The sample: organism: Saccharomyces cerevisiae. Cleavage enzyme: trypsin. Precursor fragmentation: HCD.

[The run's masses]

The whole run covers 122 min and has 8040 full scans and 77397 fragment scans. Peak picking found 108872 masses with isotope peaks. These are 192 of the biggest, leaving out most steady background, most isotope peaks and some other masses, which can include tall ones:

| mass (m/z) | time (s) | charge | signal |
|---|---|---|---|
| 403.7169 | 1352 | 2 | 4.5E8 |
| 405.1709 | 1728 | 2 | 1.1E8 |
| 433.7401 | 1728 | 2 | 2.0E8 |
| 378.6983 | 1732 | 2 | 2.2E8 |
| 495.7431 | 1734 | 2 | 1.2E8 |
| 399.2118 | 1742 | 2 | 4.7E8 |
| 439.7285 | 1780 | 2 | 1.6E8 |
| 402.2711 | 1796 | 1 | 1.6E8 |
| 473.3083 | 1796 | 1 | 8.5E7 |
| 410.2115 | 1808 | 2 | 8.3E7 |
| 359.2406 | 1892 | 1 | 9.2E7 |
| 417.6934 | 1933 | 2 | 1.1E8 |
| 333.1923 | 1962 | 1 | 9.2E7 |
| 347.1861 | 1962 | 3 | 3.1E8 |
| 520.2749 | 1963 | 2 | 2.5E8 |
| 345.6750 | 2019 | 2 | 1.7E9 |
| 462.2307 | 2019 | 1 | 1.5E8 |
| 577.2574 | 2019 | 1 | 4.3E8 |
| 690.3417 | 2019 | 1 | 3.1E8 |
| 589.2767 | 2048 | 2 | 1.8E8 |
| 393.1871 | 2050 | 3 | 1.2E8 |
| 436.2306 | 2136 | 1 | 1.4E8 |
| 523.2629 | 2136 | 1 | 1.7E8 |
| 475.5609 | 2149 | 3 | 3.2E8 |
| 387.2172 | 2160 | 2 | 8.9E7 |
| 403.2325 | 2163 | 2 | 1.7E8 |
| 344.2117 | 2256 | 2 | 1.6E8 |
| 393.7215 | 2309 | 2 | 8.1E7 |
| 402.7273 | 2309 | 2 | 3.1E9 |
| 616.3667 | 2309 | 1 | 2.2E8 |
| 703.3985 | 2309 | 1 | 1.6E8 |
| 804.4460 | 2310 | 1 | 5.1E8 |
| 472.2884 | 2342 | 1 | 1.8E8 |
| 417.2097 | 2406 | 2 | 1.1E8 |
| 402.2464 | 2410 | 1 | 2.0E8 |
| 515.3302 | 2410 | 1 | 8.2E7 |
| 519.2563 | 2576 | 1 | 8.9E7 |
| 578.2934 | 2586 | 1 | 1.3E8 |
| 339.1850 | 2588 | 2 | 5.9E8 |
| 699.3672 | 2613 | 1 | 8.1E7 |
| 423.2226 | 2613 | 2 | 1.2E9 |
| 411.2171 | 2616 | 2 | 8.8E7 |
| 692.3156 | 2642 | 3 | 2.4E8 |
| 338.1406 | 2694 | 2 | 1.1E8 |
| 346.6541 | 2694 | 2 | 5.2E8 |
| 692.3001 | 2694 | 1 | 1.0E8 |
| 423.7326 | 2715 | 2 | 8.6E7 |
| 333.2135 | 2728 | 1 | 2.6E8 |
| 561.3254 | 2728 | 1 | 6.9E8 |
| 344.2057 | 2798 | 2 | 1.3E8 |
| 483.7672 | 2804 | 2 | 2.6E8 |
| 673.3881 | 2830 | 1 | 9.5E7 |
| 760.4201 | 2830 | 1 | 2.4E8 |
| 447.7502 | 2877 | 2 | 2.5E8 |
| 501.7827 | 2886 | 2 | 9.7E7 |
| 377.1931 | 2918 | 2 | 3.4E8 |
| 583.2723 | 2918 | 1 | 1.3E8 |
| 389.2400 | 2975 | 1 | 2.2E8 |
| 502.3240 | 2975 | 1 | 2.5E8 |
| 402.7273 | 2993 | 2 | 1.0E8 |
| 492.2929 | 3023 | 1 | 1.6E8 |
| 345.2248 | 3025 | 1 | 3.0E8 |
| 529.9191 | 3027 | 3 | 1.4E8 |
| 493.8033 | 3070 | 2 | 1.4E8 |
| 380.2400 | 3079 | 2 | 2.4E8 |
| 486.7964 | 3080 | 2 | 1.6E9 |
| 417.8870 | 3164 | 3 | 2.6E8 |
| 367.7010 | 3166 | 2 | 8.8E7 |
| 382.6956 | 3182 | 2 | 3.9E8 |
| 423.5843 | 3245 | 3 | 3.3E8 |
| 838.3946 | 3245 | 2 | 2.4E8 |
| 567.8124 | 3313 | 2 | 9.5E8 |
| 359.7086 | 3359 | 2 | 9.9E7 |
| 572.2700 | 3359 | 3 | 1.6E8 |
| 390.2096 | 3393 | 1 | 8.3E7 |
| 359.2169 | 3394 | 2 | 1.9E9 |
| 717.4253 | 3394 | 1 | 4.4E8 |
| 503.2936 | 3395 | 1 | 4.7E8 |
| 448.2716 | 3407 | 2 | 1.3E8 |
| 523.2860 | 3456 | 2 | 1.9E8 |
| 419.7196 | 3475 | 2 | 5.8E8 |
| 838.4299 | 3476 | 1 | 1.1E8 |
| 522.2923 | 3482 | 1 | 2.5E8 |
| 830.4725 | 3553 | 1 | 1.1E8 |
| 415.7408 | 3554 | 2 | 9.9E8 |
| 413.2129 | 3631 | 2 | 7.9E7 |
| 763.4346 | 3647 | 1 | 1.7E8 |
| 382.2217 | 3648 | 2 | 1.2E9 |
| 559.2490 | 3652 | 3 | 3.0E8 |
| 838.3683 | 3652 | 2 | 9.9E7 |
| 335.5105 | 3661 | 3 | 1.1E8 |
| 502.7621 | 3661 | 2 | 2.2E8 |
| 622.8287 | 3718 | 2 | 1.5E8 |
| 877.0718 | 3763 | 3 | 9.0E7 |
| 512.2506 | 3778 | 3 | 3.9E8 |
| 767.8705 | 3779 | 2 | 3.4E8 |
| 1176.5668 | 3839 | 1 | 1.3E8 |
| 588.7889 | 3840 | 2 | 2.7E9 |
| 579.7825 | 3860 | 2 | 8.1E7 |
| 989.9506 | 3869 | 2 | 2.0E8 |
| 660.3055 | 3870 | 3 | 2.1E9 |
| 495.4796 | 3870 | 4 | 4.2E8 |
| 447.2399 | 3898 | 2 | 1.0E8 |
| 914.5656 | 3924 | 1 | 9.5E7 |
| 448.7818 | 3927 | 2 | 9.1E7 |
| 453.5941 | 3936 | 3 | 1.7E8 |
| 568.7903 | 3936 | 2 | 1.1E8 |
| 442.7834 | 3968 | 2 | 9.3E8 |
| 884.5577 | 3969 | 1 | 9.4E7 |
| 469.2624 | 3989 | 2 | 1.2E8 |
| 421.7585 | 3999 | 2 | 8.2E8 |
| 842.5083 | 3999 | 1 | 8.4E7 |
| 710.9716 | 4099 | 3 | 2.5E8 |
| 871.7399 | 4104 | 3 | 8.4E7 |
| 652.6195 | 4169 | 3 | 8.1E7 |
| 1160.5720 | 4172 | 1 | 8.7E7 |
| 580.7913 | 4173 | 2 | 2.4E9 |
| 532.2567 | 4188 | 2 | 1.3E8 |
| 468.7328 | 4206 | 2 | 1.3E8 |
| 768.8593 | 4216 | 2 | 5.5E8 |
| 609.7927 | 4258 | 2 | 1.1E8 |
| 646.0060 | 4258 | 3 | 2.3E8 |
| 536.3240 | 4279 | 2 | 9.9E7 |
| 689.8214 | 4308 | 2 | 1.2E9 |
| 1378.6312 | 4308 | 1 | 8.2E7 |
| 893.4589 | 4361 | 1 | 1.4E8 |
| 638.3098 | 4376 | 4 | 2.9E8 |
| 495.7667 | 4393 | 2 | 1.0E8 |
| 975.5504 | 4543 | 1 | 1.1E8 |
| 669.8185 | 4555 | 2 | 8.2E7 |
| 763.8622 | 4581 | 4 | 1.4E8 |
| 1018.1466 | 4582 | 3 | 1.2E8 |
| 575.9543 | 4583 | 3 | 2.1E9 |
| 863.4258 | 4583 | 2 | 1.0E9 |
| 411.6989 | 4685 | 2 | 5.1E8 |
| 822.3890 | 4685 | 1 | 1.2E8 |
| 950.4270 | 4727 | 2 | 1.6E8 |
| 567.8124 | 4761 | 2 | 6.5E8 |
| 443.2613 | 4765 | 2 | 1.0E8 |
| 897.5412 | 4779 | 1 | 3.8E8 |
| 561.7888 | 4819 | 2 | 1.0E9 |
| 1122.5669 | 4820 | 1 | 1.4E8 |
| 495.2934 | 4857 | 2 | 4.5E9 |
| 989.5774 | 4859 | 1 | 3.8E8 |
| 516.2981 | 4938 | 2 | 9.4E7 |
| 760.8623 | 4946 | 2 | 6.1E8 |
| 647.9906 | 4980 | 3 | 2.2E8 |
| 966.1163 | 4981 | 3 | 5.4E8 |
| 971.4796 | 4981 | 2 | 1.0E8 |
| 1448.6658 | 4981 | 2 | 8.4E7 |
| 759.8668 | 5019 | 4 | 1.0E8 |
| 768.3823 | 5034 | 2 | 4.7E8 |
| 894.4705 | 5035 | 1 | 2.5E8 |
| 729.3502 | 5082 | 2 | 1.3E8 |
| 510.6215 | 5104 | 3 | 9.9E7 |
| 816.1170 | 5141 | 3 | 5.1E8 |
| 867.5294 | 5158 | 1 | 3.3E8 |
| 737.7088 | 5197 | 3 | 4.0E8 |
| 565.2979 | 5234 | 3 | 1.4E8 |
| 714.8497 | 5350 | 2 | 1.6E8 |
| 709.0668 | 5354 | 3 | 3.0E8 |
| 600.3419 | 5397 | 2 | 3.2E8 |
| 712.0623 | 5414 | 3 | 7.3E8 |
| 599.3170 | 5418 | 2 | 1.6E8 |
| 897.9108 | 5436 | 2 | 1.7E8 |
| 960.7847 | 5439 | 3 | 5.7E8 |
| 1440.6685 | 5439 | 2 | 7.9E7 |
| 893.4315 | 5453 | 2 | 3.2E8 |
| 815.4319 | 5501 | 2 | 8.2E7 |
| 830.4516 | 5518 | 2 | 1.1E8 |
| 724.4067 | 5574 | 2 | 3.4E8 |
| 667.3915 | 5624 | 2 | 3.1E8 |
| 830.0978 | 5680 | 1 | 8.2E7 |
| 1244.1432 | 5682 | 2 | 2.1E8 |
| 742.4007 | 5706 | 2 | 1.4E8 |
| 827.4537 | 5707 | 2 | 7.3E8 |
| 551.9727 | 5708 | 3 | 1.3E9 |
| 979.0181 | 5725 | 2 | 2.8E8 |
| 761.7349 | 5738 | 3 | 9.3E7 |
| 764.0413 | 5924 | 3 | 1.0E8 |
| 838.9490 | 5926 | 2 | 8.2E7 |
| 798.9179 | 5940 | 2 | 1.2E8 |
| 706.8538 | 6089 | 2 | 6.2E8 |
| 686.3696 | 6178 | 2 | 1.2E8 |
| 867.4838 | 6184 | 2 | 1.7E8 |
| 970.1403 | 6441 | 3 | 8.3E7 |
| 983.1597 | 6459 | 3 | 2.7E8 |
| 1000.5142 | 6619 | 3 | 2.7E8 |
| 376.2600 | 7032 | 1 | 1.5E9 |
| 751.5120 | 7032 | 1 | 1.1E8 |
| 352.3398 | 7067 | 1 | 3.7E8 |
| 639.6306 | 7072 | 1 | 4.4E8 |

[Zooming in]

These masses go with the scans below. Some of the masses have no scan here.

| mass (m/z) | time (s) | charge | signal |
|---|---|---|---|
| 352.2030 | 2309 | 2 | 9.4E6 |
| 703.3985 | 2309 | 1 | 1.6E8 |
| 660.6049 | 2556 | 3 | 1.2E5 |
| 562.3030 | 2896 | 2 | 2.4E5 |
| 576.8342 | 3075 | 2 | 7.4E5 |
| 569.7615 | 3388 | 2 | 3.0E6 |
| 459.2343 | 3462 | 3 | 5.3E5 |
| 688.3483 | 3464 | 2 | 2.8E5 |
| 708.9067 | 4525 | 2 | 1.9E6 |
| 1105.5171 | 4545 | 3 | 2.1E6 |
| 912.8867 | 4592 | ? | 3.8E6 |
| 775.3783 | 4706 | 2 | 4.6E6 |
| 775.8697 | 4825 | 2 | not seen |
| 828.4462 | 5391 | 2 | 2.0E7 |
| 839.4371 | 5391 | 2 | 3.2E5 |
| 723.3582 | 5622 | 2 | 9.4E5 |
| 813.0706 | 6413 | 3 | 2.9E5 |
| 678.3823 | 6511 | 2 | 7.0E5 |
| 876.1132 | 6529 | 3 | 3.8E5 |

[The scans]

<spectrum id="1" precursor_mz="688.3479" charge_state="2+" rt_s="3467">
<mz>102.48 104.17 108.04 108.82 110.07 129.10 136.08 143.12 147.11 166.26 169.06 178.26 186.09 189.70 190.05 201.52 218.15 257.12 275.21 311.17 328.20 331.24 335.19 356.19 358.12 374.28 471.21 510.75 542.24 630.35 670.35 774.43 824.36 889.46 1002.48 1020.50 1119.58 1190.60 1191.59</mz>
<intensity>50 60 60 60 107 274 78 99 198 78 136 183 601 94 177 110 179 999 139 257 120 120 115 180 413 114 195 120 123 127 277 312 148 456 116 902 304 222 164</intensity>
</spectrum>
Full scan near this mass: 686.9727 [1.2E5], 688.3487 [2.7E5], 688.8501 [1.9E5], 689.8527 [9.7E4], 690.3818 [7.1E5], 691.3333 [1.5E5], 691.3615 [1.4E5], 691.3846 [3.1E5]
Best hit: ANAVMDGEVDVKK
Posterior probability: 0.99
Assigned peaks: 257.12 -> b(3)+, 1020.50 -> y(9)+, 186.09 -> b(2)+, 889.46 -> y(8)+, 774.43 -> y(7)+, 1119.58 -> y(10)+, 129.10 -> y(1)-H2O+, 1190.60 -> y(11)+, 147.11 -> y(1)+, 356.19 -> b(4)+, 275.21 -> y(2)+, 169.06 -> b(2)-NH3+, 328.20 -> a(4)+, 510.75 -> y(9)++, 374.28 -> y(3)+

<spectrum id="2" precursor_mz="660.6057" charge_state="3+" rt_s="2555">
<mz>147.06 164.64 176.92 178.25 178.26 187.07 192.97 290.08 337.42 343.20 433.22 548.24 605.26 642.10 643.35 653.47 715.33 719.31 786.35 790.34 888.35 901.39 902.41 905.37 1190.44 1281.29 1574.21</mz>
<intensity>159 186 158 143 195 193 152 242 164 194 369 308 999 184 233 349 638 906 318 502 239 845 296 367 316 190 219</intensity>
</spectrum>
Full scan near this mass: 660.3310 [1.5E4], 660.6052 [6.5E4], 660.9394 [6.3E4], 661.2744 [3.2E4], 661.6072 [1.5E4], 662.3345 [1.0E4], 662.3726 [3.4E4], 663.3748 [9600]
Best hit: KVDADADADC[+71.0371]DANGDSNGR
Posterior probability: 0.90
Assigned peaks: 605.26 -> y(6)+, 719.31 -> y(7)+, 901.39 -> b(9)+, 715.33 -> b(7)+, 790.34 -> y(8)+, 433.22 -> y(4)+, 905.37 -> y(9)+, 786.35 -> b(8)+, 548.24 -> y(5)+, 290.08 -> internal DC[+71.0371], 888.35 -> y(9)-NH3+, 343.20 -> b(3)+, 187.07 -> internal DA

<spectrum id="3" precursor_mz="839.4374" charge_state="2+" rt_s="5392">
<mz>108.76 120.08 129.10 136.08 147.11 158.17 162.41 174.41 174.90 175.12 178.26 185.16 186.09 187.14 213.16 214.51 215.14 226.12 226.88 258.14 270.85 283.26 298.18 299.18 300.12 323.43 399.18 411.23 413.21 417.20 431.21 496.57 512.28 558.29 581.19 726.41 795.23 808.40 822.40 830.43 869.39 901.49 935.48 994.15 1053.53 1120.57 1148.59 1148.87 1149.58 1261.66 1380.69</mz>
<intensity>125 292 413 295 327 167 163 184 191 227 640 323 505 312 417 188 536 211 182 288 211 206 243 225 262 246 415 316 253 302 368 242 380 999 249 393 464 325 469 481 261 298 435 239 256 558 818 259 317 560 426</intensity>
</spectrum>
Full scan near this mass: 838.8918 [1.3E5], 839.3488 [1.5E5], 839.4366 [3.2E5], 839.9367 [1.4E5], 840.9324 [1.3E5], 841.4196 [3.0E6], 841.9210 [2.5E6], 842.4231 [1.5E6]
Best hit: ETSVINVIIEPGEQK, carrying a sodium ion in place of a proton (+21.982 Da) at an undetermined site
Posterior probability: 0.40
Assigned peaks: 558.29 -> y(5)+, 1148.59 -> y(10)+, 1261.66 -> y(11)+, 1120.57 -> b(10)+, 830.43 -> parent-H2O++, 822.40 -> y(7)+, 935.48 -> y(8)+, 399.18 -> b(4)-H2O+, 129.10 -> y(1)-H2O+, 512.28 -> b(5)-H2O+, 147.11 -> y(1)+, 417.20 -> b(4)+, 258.14 -> y(2)-NH3+, 300.12 -> b(3)-H2O+

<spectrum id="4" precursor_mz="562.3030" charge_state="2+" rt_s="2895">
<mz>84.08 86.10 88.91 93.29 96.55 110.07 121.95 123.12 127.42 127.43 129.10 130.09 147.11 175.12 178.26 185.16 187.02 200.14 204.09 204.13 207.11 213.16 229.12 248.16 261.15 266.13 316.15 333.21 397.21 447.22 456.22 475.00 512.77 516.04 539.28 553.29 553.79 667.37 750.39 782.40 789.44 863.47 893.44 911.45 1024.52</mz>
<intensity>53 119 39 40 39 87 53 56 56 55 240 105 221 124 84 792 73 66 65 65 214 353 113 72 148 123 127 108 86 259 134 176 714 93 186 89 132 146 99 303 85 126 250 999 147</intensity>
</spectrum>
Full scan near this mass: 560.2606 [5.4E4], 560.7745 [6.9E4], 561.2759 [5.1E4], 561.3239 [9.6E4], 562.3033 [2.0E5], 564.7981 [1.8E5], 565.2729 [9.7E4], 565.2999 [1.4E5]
Best hit: VLEDKYGATK
Posterior probability: 0.99
Assigned peaks: 911.45 -> y(8)+, 185.16 -> a(2)+, 512.77 -> y(9)++, 213.16 -> b(2)+, 782.40 -> y(7)+, 447.22 -> y(8)-H2O++, 893.44 -> y(8)-H2O+, 129.10 -> y(1)-H2O+, 147.11 -> y(1)+, 539.28 -> y(5)+, 1024.52 -> y(9)+, 667.37 -> y(6)+, 456.22 -> y(8)++, 553.79 -> parent-NH3++, 86.10 -> imm(L/I), 130.09 -> y(1)-NH3+, 553.29 -> parent-H2O++, 248.16 -> y(2)+, 84.08 -> imm(K-NH3)

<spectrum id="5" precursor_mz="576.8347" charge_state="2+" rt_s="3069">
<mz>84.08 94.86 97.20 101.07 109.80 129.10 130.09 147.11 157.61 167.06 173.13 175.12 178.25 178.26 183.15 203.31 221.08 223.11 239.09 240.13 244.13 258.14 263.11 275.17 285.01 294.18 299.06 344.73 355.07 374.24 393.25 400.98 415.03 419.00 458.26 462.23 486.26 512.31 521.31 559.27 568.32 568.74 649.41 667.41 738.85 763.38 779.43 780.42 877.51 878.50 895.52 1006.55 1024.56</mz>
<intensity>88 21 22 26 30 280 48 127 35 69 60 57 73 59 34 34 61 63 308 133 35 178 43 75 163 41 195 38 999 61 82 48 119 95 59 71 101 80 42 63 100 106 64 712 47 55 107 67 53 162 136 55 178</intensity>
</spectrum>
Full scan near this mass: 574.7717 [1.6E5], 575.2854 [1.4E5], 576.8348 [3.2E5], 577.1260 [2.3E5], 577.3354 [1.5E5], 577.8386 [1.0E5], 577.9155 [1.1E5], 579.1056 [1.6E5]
Best hit: KEEVPPVVQK
Posterior probability: 0.99
Assigned peaks: 667.41 -> y(6)+, 129.10 -> y(1)-H2O+, 258.14 -> b(2)+, 1024.56 -> y(9)+, 878.50 -> b(8)+, 895.52 -> y(8)+, 240.13 -> b(2)-H2O+, 147.11 -> y(1)+, 779.43 -> b(7)+, 486.26 -> b(4)+, 568.32 -> parent-NH3++, 84.08 -> imm(K-NH3), 393.25 -> internal VPPV, 275.17 -> y(2)+, 374.24 -> y(3)+, 1006.55 -> b(9)+, 877.51 -> y(8)-H2O+, 130.09 -> y(1)-NH3+, 521.31 -> internal PPVVQ, 294.18 -> internal VPP, 101.07 -> imm(Q)

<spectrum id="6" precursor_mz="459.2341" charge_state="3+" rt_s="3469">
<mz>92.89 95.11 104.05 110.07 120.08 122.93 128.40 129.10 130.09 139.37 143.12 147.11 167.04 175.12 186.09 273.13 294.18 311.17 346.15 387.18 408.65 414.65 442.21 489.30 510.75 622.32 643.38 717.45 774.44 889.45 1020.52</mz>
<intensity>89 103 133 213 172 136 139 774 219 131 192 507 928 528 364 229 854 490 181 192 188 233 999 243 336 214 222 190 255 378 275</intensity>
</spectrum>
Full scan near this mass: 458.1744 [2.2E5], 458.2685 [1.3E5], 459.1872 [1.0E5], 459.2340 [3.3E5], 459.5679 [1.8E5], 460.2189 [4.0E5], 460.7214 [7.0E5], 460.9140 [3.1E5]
Same neutral mass as scan 1, at another charge and at about the same time. The peaks in common include that scan's b(2)+, y(1)+, y(7)+, y(8)+ and y(9)++.
Best hit: ANAVMDGEVDVKK
Posterior probability: 0.99
Assigned peaks: 129.10 -> y(1)-H2O+, 147.11 -> y(1)+, 889.45 -> y(8)+, 186.09 -> b(2)+, 510.75 -> y(9)++, 774.44 -> y(7)+, 489.30 -> y(4)+, 130.09 -> y(1)-NH3+, 104.05 -> imm(M)

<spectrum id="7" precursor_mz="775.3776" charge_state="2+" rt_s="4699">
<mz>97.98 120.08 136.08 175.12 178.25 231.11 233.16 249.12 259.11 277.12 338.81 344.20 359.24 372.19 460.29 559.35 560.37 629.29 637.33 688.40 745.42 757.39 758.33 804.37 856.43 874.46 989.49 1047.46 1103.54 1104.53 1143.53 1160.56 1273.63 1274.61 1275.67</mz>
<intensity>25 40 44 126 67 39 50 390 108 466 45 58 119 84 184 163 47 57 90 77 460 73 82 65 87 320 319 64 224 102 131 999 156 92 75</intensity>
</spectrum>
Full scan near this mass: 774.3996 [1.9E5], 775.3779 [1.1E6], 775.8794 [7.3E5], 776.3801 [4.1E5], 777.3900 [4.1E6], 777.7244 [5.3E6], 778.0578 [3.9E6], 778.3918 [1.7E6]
Best hit: EFIGNDEGEVTAIR
Posterior probability: 0.99
Assigned peaks: 1160.56 -> y(11)+, 277.12 -> b(2)+, 745.42 -> y(7)+, 249.12 -> a(2)+, 874.46 -> y(8)+, 989.49 -> y(9)+, 1103.54 -> y(10)+, 460.29 -> y(4)+, 559.35 -> y(5)+, 1273.63 -> y(12)+, 1143.53 -> y(11)-NH3+, 175.12 -> y(1)+, 359.24 -> y(3)+, 259.11 -> b(2)-H2O+, 637.33 -> y(12)++, 372.19 -> b(3)-H2O+, 688.40 -> y(6)+, 120.08 -> imm(F)

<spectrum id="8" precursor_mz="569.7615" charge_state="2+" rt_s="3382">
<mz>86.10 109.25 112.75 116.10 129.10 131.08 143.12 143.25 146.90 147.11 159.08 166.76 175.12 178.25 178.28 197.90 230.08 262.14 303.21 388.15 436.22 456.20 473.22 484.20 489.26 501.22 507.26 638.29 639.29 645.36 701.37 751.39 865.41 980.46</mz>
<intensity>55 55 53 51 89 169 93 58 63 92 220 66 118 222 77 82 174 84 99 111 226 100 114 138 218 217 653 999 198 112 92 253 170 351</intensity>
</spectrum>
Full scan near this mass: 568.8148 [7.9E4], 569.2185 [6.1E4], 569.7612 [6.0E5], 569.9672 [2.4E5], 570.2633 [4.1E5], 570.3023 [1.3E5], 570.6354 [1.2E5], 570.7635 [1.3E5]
Best hit: SADNLMASSSR
Posterior probability: 0.99
Assigned peaks: 638.29 -> y(6)+, 507.26 -> y(5)+, 980.46 -> y(9)+, 436.22 -> y(4)+, 159.08 -> b(2)+, 501.22 -> b(5)+, 230.08 -> internal DN, 865.41 -> y(8)+, 131.08 -> a(2)+, 484.20 -> b(5)-NH3+, 175.12 -> y(1)+, 388.15 -> b(4)+, 86.10 -> imm(L/I)

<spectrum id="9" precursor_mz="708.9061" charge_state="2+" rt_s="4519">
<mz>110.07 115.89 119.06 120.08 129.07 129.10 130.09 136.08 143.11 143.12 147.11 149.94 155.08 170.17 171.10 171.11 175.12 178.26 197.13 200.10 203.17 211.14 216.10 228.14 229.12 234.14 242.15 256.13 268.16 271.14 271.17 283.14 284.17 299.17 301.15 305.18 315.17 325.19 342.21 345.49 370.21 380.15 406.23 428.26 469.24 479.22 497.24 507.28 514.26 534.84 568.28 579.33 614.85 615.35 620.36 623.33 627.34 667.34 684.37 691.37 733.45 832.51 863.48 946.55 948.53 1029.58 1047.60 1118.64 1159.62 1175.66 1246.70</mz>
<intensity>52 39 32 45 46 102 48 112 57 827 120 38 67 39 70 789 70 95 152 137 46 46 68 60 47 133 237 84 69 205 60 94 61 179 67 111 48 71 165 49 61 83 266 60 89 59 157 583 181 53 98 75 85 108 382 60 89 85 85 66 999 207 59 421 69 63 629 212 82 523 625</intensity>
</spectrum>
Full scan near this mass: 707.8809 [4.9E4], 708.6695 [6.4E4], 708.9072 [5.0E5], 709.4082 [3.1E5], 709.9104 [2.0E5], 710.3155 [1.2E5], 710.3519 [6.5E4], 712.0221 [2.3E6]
Best hit: AVAGATNVLITTASK
Posterior probability: 0.99
Assigned peaks: 733.45 -> y(7)+, 143.12 -> a(2)+, 171.11 -> b(2)+, 1047.60 -> y(10)+, 1246.70 -> y(13)+, 507.28 -> y(5)+, 1175.66 -> y(12)+, 946.55 -> y(9)+, 620.36 -> y(6)+, 406.23 -> y(4)+, 242.15 -> b(3)+, 1118.64 -> y(11)+, 832.51 -> y(8)+, 299.17 -> b(4)+, 342.21 -> a(5)+, 200.10 -> internal AGA, 234.14 -> y(2)+, 147.11 -> y(1)+, 305.18 -> y(3)+, 615.35 -> y(13)-NH3++, 129.10 -> y(1)-H2O+, 568.28 -> b(7)-NH3+, 614.85 -> y(13)-H2O++, 667.34 -> b(8)-NH3+, 684.37 -> b(8)+, 579.33 -> y(12)-H2O++, 216.10 -> internal TN, 301.15 -> internal AGAT, 370.21 -> b(5)+, 228.14 -> internal VAG, 315.17 -> internal TNV, 130.09 -> y(1)-NH3+, 129.07 -> internal AG

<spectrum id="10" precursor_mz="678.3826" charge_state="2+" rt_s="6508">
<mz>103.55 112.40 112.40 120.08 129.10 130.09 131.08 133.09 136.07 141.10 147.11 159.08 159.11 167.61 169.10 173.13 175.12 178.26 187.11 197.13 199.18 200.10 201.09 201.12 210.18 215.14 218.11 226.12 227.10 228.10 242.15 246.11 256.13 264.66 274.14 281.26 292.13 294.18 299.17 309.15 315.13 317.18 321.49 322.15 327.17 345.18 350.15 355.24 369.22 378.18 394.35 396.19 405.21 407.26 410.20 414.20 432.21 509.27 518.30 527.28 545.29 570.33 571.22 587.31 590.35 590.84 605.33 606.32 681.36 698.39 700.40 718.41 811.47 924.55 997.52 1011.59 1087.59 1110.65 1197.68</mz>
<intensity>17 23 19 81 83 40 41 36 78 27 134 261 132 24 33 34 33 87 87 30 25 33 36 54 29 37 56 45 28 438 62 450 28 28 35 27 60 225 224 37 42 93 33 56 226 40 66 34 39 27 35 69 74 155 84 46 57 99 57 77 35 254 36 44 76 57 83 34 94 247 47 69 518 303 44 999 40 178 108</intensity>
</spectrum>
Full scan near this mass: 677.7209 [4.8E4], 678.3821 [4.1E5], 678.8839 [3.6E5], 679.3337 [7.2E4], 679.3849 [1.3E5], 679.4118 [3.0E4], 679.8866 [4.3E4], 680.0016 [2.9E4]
Best hit: TGSVSLLQYLFK
Posterior probability: 0.99
Assigned peaks: 1011.59 -> y(8)+, 811.47 -> y(6)+, 246.11 -> b(3)+, 228.10 -> b(3)-H2O+, 924.55 -> y(7)+, 159.08 -> b(2)+, 570.33 -> y(4)+, 698.39 -> y(5)+, 327.17 -> b(4)-H2O+, 294.18 -> y(2)+, 1110.65 -> y(9)+, 407.26 -> y(3)+, 147.11 -> y(1)+, 159.11 -> internal SV-CO, 1197.68 -> y(10)+, 681.36 -> y(5)-NH3+, 317.18 -> a(4)+, 187.11 -> internal SV, 129.10 -> y(1)-H2O+, 120.08 -> imm(F), 136.07 -> imm(Y), 527.28 -> b(6)-H2O+, 405.21 -> internal LQY, 242.15 -> internal LQ, 292.13 -> internal QY, 432.21 -> b(5)+, 218.11 -> a(3)+, 201.12 -> internal SL, 414.20 -> b(5)-H2O+, 131.08 -> a(2)+, 345.18 -> b(4)+, 130.09 -> y(1)-NH3+, 545.29 -> b(6)+, 274.14 -> internal SVS, 173.13 -> internal SL-CO, 355.24 -> internal LLQ, 169.10 -> internal SV-H2O, 256.13 -> internal SVS-H2O

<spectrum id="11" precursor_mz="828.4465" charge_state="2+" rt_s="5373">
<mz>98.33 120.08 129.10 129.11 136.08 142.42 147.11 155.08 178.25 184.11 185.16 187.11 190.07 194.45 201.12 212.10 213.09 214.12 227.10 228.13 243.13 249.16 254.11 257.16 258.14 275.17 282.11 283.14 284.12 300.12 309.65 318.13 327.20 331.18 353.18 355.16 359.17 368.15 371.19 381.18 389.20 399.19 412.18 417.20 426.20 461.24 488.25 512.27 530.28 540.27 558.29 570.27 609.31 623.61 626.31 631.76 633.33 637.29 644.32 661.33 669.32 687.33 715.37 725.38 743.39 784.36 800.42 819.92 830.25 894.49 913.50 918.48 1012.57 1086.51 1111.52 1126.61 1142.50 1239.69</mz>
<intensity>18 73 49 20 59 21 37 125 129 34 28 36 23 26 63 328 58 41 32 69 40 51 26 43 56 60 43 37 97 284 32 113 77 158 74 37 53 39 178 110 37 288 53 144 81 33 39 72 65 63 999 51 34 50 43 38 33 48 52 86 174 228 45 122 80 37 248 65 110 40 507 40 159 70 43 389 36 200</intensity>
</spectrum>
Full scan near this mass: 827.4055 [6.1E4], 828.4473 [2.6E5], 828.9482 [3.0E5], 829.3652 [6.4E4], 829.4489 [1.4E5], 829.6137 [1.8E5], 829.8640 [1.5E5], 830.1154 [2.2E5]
Best hit: ETSVINVIIEPGEQK
Posterior probability: 0.99
Assigned peaks: 558.29 -> y(5)+, 913.50 -> y(8)+, 1126.61 -> y(10)+, 399.19 -> b(4)-H2O+, 300.12 -> b(3)-H2O+, 800.42 -> y(7)+, 687.33 -> y(6)+, 1239.69 -> y(11)+, 669.32 -> y(6)-H2O+, 1012.57 -> y(9)+, 417.20 -> b(4)+, 155.08 -> internal PG, 725.38 -> b(7)-H2O+, 318.13 -> b(3)+, 284.12 -> internal EPG, 743.39 -> b(7)+, 327.20 -> internal VIN, 512.27 -> b(5)-H2O+, 228.13 -> internal IN, 530.28 -> b(5)+, 540.27 -> y(5)-H2O+, 275.17 -> y(2)+, 213.09 -> b(2)-H2O+, 258.14 -> y(2)-NH3+, 412.18 -> internal PGEQ, 644.32 -> b(6)+, 129.10 -> y(1)-H2O+, 626.31 -> b(6)-H2O+, 257.16 -> y(2)-H2O+, 214.12 -> internal NV, 243.13 -> internal IE, 389.20 -> a(4)+, 147.11 -> y(1)+, 187.11 -> internal SV, 461.24 -> y(4)+, 227.10 -> internal EP

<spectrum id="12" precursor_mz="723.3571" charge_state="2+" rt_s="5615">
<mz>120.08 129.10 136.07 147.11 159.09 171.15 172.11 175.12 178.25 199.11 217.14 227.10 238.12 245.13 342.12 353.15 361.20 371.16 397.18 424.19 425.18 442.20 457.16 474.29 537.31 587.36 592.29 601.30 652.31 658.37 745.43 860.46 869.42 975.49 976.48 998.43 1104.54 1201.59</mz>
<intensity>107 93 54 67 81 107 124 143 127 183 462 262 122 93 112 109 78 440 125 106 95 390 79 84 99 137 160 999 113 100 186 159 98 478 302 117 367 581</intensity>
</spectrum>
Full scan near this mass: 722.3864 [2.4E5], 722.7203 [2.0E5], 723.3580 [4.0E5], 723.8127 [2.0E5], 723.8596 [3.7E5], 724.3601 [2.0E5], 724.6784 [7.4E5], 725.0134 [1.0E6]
Best hit: MLPEDDSAIIWR
Posterior probability: 0.99
Assigned peaks: 601.30 -> y(10)++, 1201.59 -> y(10)+, 975.49 -> y(8)+, 217.14 -> a(2)+, 1104.54 -> y(9)+, 227.10 -> internal PE, 745.43 -> y(6)+, 199.11 -> internal PE-CO, 592.29 -> y(10)-H2O++, 860.46 -> y(7)+, 175.12 -> y(1)+, 587.36 -> y(4)+, 245.13 -> b(2)+, 474.29 -> y(3)+, 159.09 -> imm(W), 457.16 -> internal PEDD, 361.20 -> y(2)+

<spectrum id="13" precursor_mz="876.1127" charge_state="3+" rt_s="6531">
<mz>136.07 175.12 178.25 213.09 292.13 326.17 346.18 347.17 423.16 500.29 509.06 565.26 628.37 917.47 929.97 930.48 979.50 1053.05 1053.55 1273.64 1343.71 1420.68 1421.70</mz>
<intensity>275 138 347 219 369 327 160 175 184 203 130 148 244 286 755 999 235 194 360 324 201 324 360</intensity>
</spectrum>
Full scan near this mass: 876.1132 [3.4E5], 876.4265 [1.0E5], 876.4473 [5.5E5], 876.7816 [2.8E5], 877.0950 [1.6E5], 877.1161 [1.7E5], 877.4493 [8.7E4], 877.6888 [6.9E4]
Best hit: AGYMVFVPDILFGDAISSDKPIDR
Posterior probability: 0.90
Assigned peaks: 930.48 -> y(17)++ isotope, 929.97 -> y(17)++, 292.13 -> b(3)+, 1053.55 -> y(19)++ isotope, 326.17 -> internal PDI, 1273.64 -> y(12)+, 1420.68 -> y(13)+, 917.47 -> y(8)+, 136.07 -> imm(Y), 628.37 -> y(5)+, 979.50 -> y(18)++, 213.09 -> internal PD, 500.29 -> y(4)+, 1053.05 -> y(19)++, 423.16 -> b(4)+, 175.12 -> y(1)+

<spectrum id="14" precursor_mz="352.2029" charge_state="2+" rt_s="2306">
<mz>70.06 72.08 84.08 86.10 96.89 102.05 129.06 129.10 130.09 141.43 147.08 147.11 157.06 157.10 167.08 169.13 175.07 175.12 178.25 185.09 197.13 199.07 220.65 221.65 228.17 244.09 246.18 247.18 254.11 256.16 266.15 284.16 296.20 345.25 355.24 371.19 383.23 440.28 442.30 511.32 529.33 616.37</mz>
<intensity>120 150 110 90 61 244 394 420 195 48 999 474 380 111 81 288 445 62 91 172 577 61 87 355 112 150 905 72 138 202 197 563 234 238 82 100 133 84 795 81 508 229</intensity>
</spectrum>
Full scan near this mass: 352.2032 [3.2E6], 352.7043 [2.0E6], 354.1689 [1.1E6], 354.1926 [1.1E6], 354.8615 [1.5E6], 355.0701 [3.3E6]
Best hit: SSSPVVK
Posterior probability: 0.99
Assigned peaks: 147.08 -> a(2)+, 246.18 -> y(2)+, 442.30 -> y(4)+, 197.13 -> internal PV, 284.16 -> internal SPV, 529.33 -> y(5)+, 147.11 -> y(1)+, 175.07 -> b(2)+, 129.10 -> y(1)-H2O+, 157.06 -> b(2)-H2O+, 221.65 -> y(4)++, 169.13 -> internal PV-CO, 345.25 -> y(3)+, 296.20 -> internal PVV, 616.37 -> y(6)+, 256.16 -> y(5)-H2O++, 266.15 -> internal SPV-H2O, 130.09 -> y(1)-NH3+, 185.09 -> internal SP, 72.08 -> imm(V), 244.09 -> b(3)-H2O+, 383.23 -> internal SPVV, 70.06 -> imm(P), 228.17 -> y(2)-H2O+, 157.10 -> internal SP-CO, 84.08 -> imm(K-NH3), 371.19 -> internal SSPV, 167.08 -> internal SP-H2O, 511.32 -> y(5)-H2O+

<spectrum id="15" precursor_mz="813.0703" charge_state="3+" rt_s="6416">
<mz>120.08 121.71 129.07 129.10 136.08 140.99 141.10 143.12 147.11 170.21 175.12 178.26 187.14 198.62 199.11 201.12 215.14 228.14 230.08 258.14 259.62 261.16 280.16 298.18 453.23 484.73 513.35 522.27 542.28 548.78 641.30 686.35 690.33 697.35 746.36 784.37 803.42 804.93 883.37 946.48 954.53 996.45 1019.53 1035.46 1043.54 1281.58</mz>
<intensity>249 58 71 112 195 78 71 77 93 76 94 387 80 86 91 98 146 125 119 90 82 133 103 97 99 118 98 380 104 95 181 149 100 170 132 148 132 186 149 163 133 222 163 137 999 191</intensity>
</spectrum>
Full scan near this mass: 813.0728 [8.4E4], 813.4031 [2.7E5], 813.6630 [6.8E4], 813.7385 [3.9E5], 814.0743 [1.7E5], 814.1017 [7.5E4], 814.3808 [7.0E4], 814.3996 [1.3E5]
Best hit: YM[+15.9949]KWEEIVADLPSLLQEDNK
Posterior probability: 0.90
Assigned peaks: 1043.54 -> y(9)+, 522.27 -> y(9)++, 996.45 -> b(7)+, 136.08 -> imm(Y), 1281.58 -> b(10)+, 641.30 -> b(10)++, 946.48 -> y(8)+, 883.37 -> b(6)+, 261.16 -> y(2)+, 746.36 -> y(6)+, 230.08 -> internal DN, 129.10 -> y(1)-H2O+, 280.16 -> internal LPS-H2O, 201.12 -> internal SL, 298.18 -> internal LPS, 147.11 -> y(1)+

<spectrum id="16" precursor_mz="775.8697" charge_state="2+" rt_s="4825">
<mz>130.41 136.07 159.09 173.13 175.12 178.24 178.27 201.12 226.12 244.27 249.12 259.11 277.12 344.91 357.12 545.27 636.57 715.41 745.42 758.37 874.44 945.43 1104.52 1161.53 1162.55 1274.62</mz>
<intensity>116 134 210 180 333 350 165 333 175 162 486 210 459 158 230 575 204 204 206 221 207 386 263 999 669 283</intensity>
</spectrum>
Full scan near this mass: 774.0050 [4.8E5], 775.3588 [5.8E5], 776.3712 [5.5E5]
Relative to scan 7, this peptide measures about 0.98 Da heavier. Recurring here: that scan's b(2)+, y(1)+ and y(7)+. Moved by the same mass: scan 7's y(10)+ to 1104.52, y(11)+ to 1161.53, y(12)+ to 1274.62.
Best hit: EFIGN[+0.9840]DEGEVTAIR
Posterior probability: 0.85
Assigned peaks: 1161.53 -> y(11)+, 249.12 -> a(2)+, 277.12 -> b(2)+, 175.12 -> y(1)+, 201.12 -> internal VT, 1274.62 -> y(12)+, 1104.52 -> y(10)+, 259.11 -> b(2)-H2O+, 745.42 -> y(7)+, 173.13 -> internal VT-CO

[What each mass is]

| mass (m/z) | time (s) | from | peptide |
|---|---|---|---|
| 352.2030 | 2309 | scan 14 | SSSPVVK |
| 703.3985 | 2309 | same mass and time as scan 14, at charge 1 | SSSPVVK |
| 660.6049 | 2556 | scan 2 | KVDADADADC[+71.0371]DANGDSNGR |
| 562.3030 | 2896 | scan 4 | VLEDKYGATK |
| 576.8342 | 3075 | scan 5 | KEEVPPVVQK |
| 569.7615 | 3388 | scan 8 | SADNLMASSSR |
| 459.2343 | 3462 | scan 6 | ANAVMDGEVDVKK |
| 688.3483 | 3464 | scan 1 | ANAVMDGEVDVKK |
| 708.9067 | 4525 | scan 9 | AVAGATNVLITTASK |
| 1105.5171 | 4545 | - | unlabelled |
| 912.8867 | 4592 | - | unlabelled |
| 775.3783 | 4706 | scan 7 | EFIGNDEGEVTAIR |
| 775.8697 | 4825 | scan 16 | EFIGN[+0.9840]DEGEVTAIR |
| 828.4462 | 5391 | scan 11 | ETSVINVIIEPGEQK |
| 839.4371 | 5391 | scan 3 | ETSVINVIIEPGEQK with a sodium ion in place of a proton (+21.982 Da); the site is not settled (only a guess) |
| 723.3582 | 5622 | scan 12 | MLPEDDSAIIWR |
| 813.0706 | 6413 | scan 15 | YM[+15.9949]KWEEIVADLPSLLQEDNK |
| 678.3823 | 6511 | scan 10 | TGSVSLLQYLFK |
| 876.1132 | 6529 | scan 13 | AGYMVFVPDILFGDAISSDKPIDR |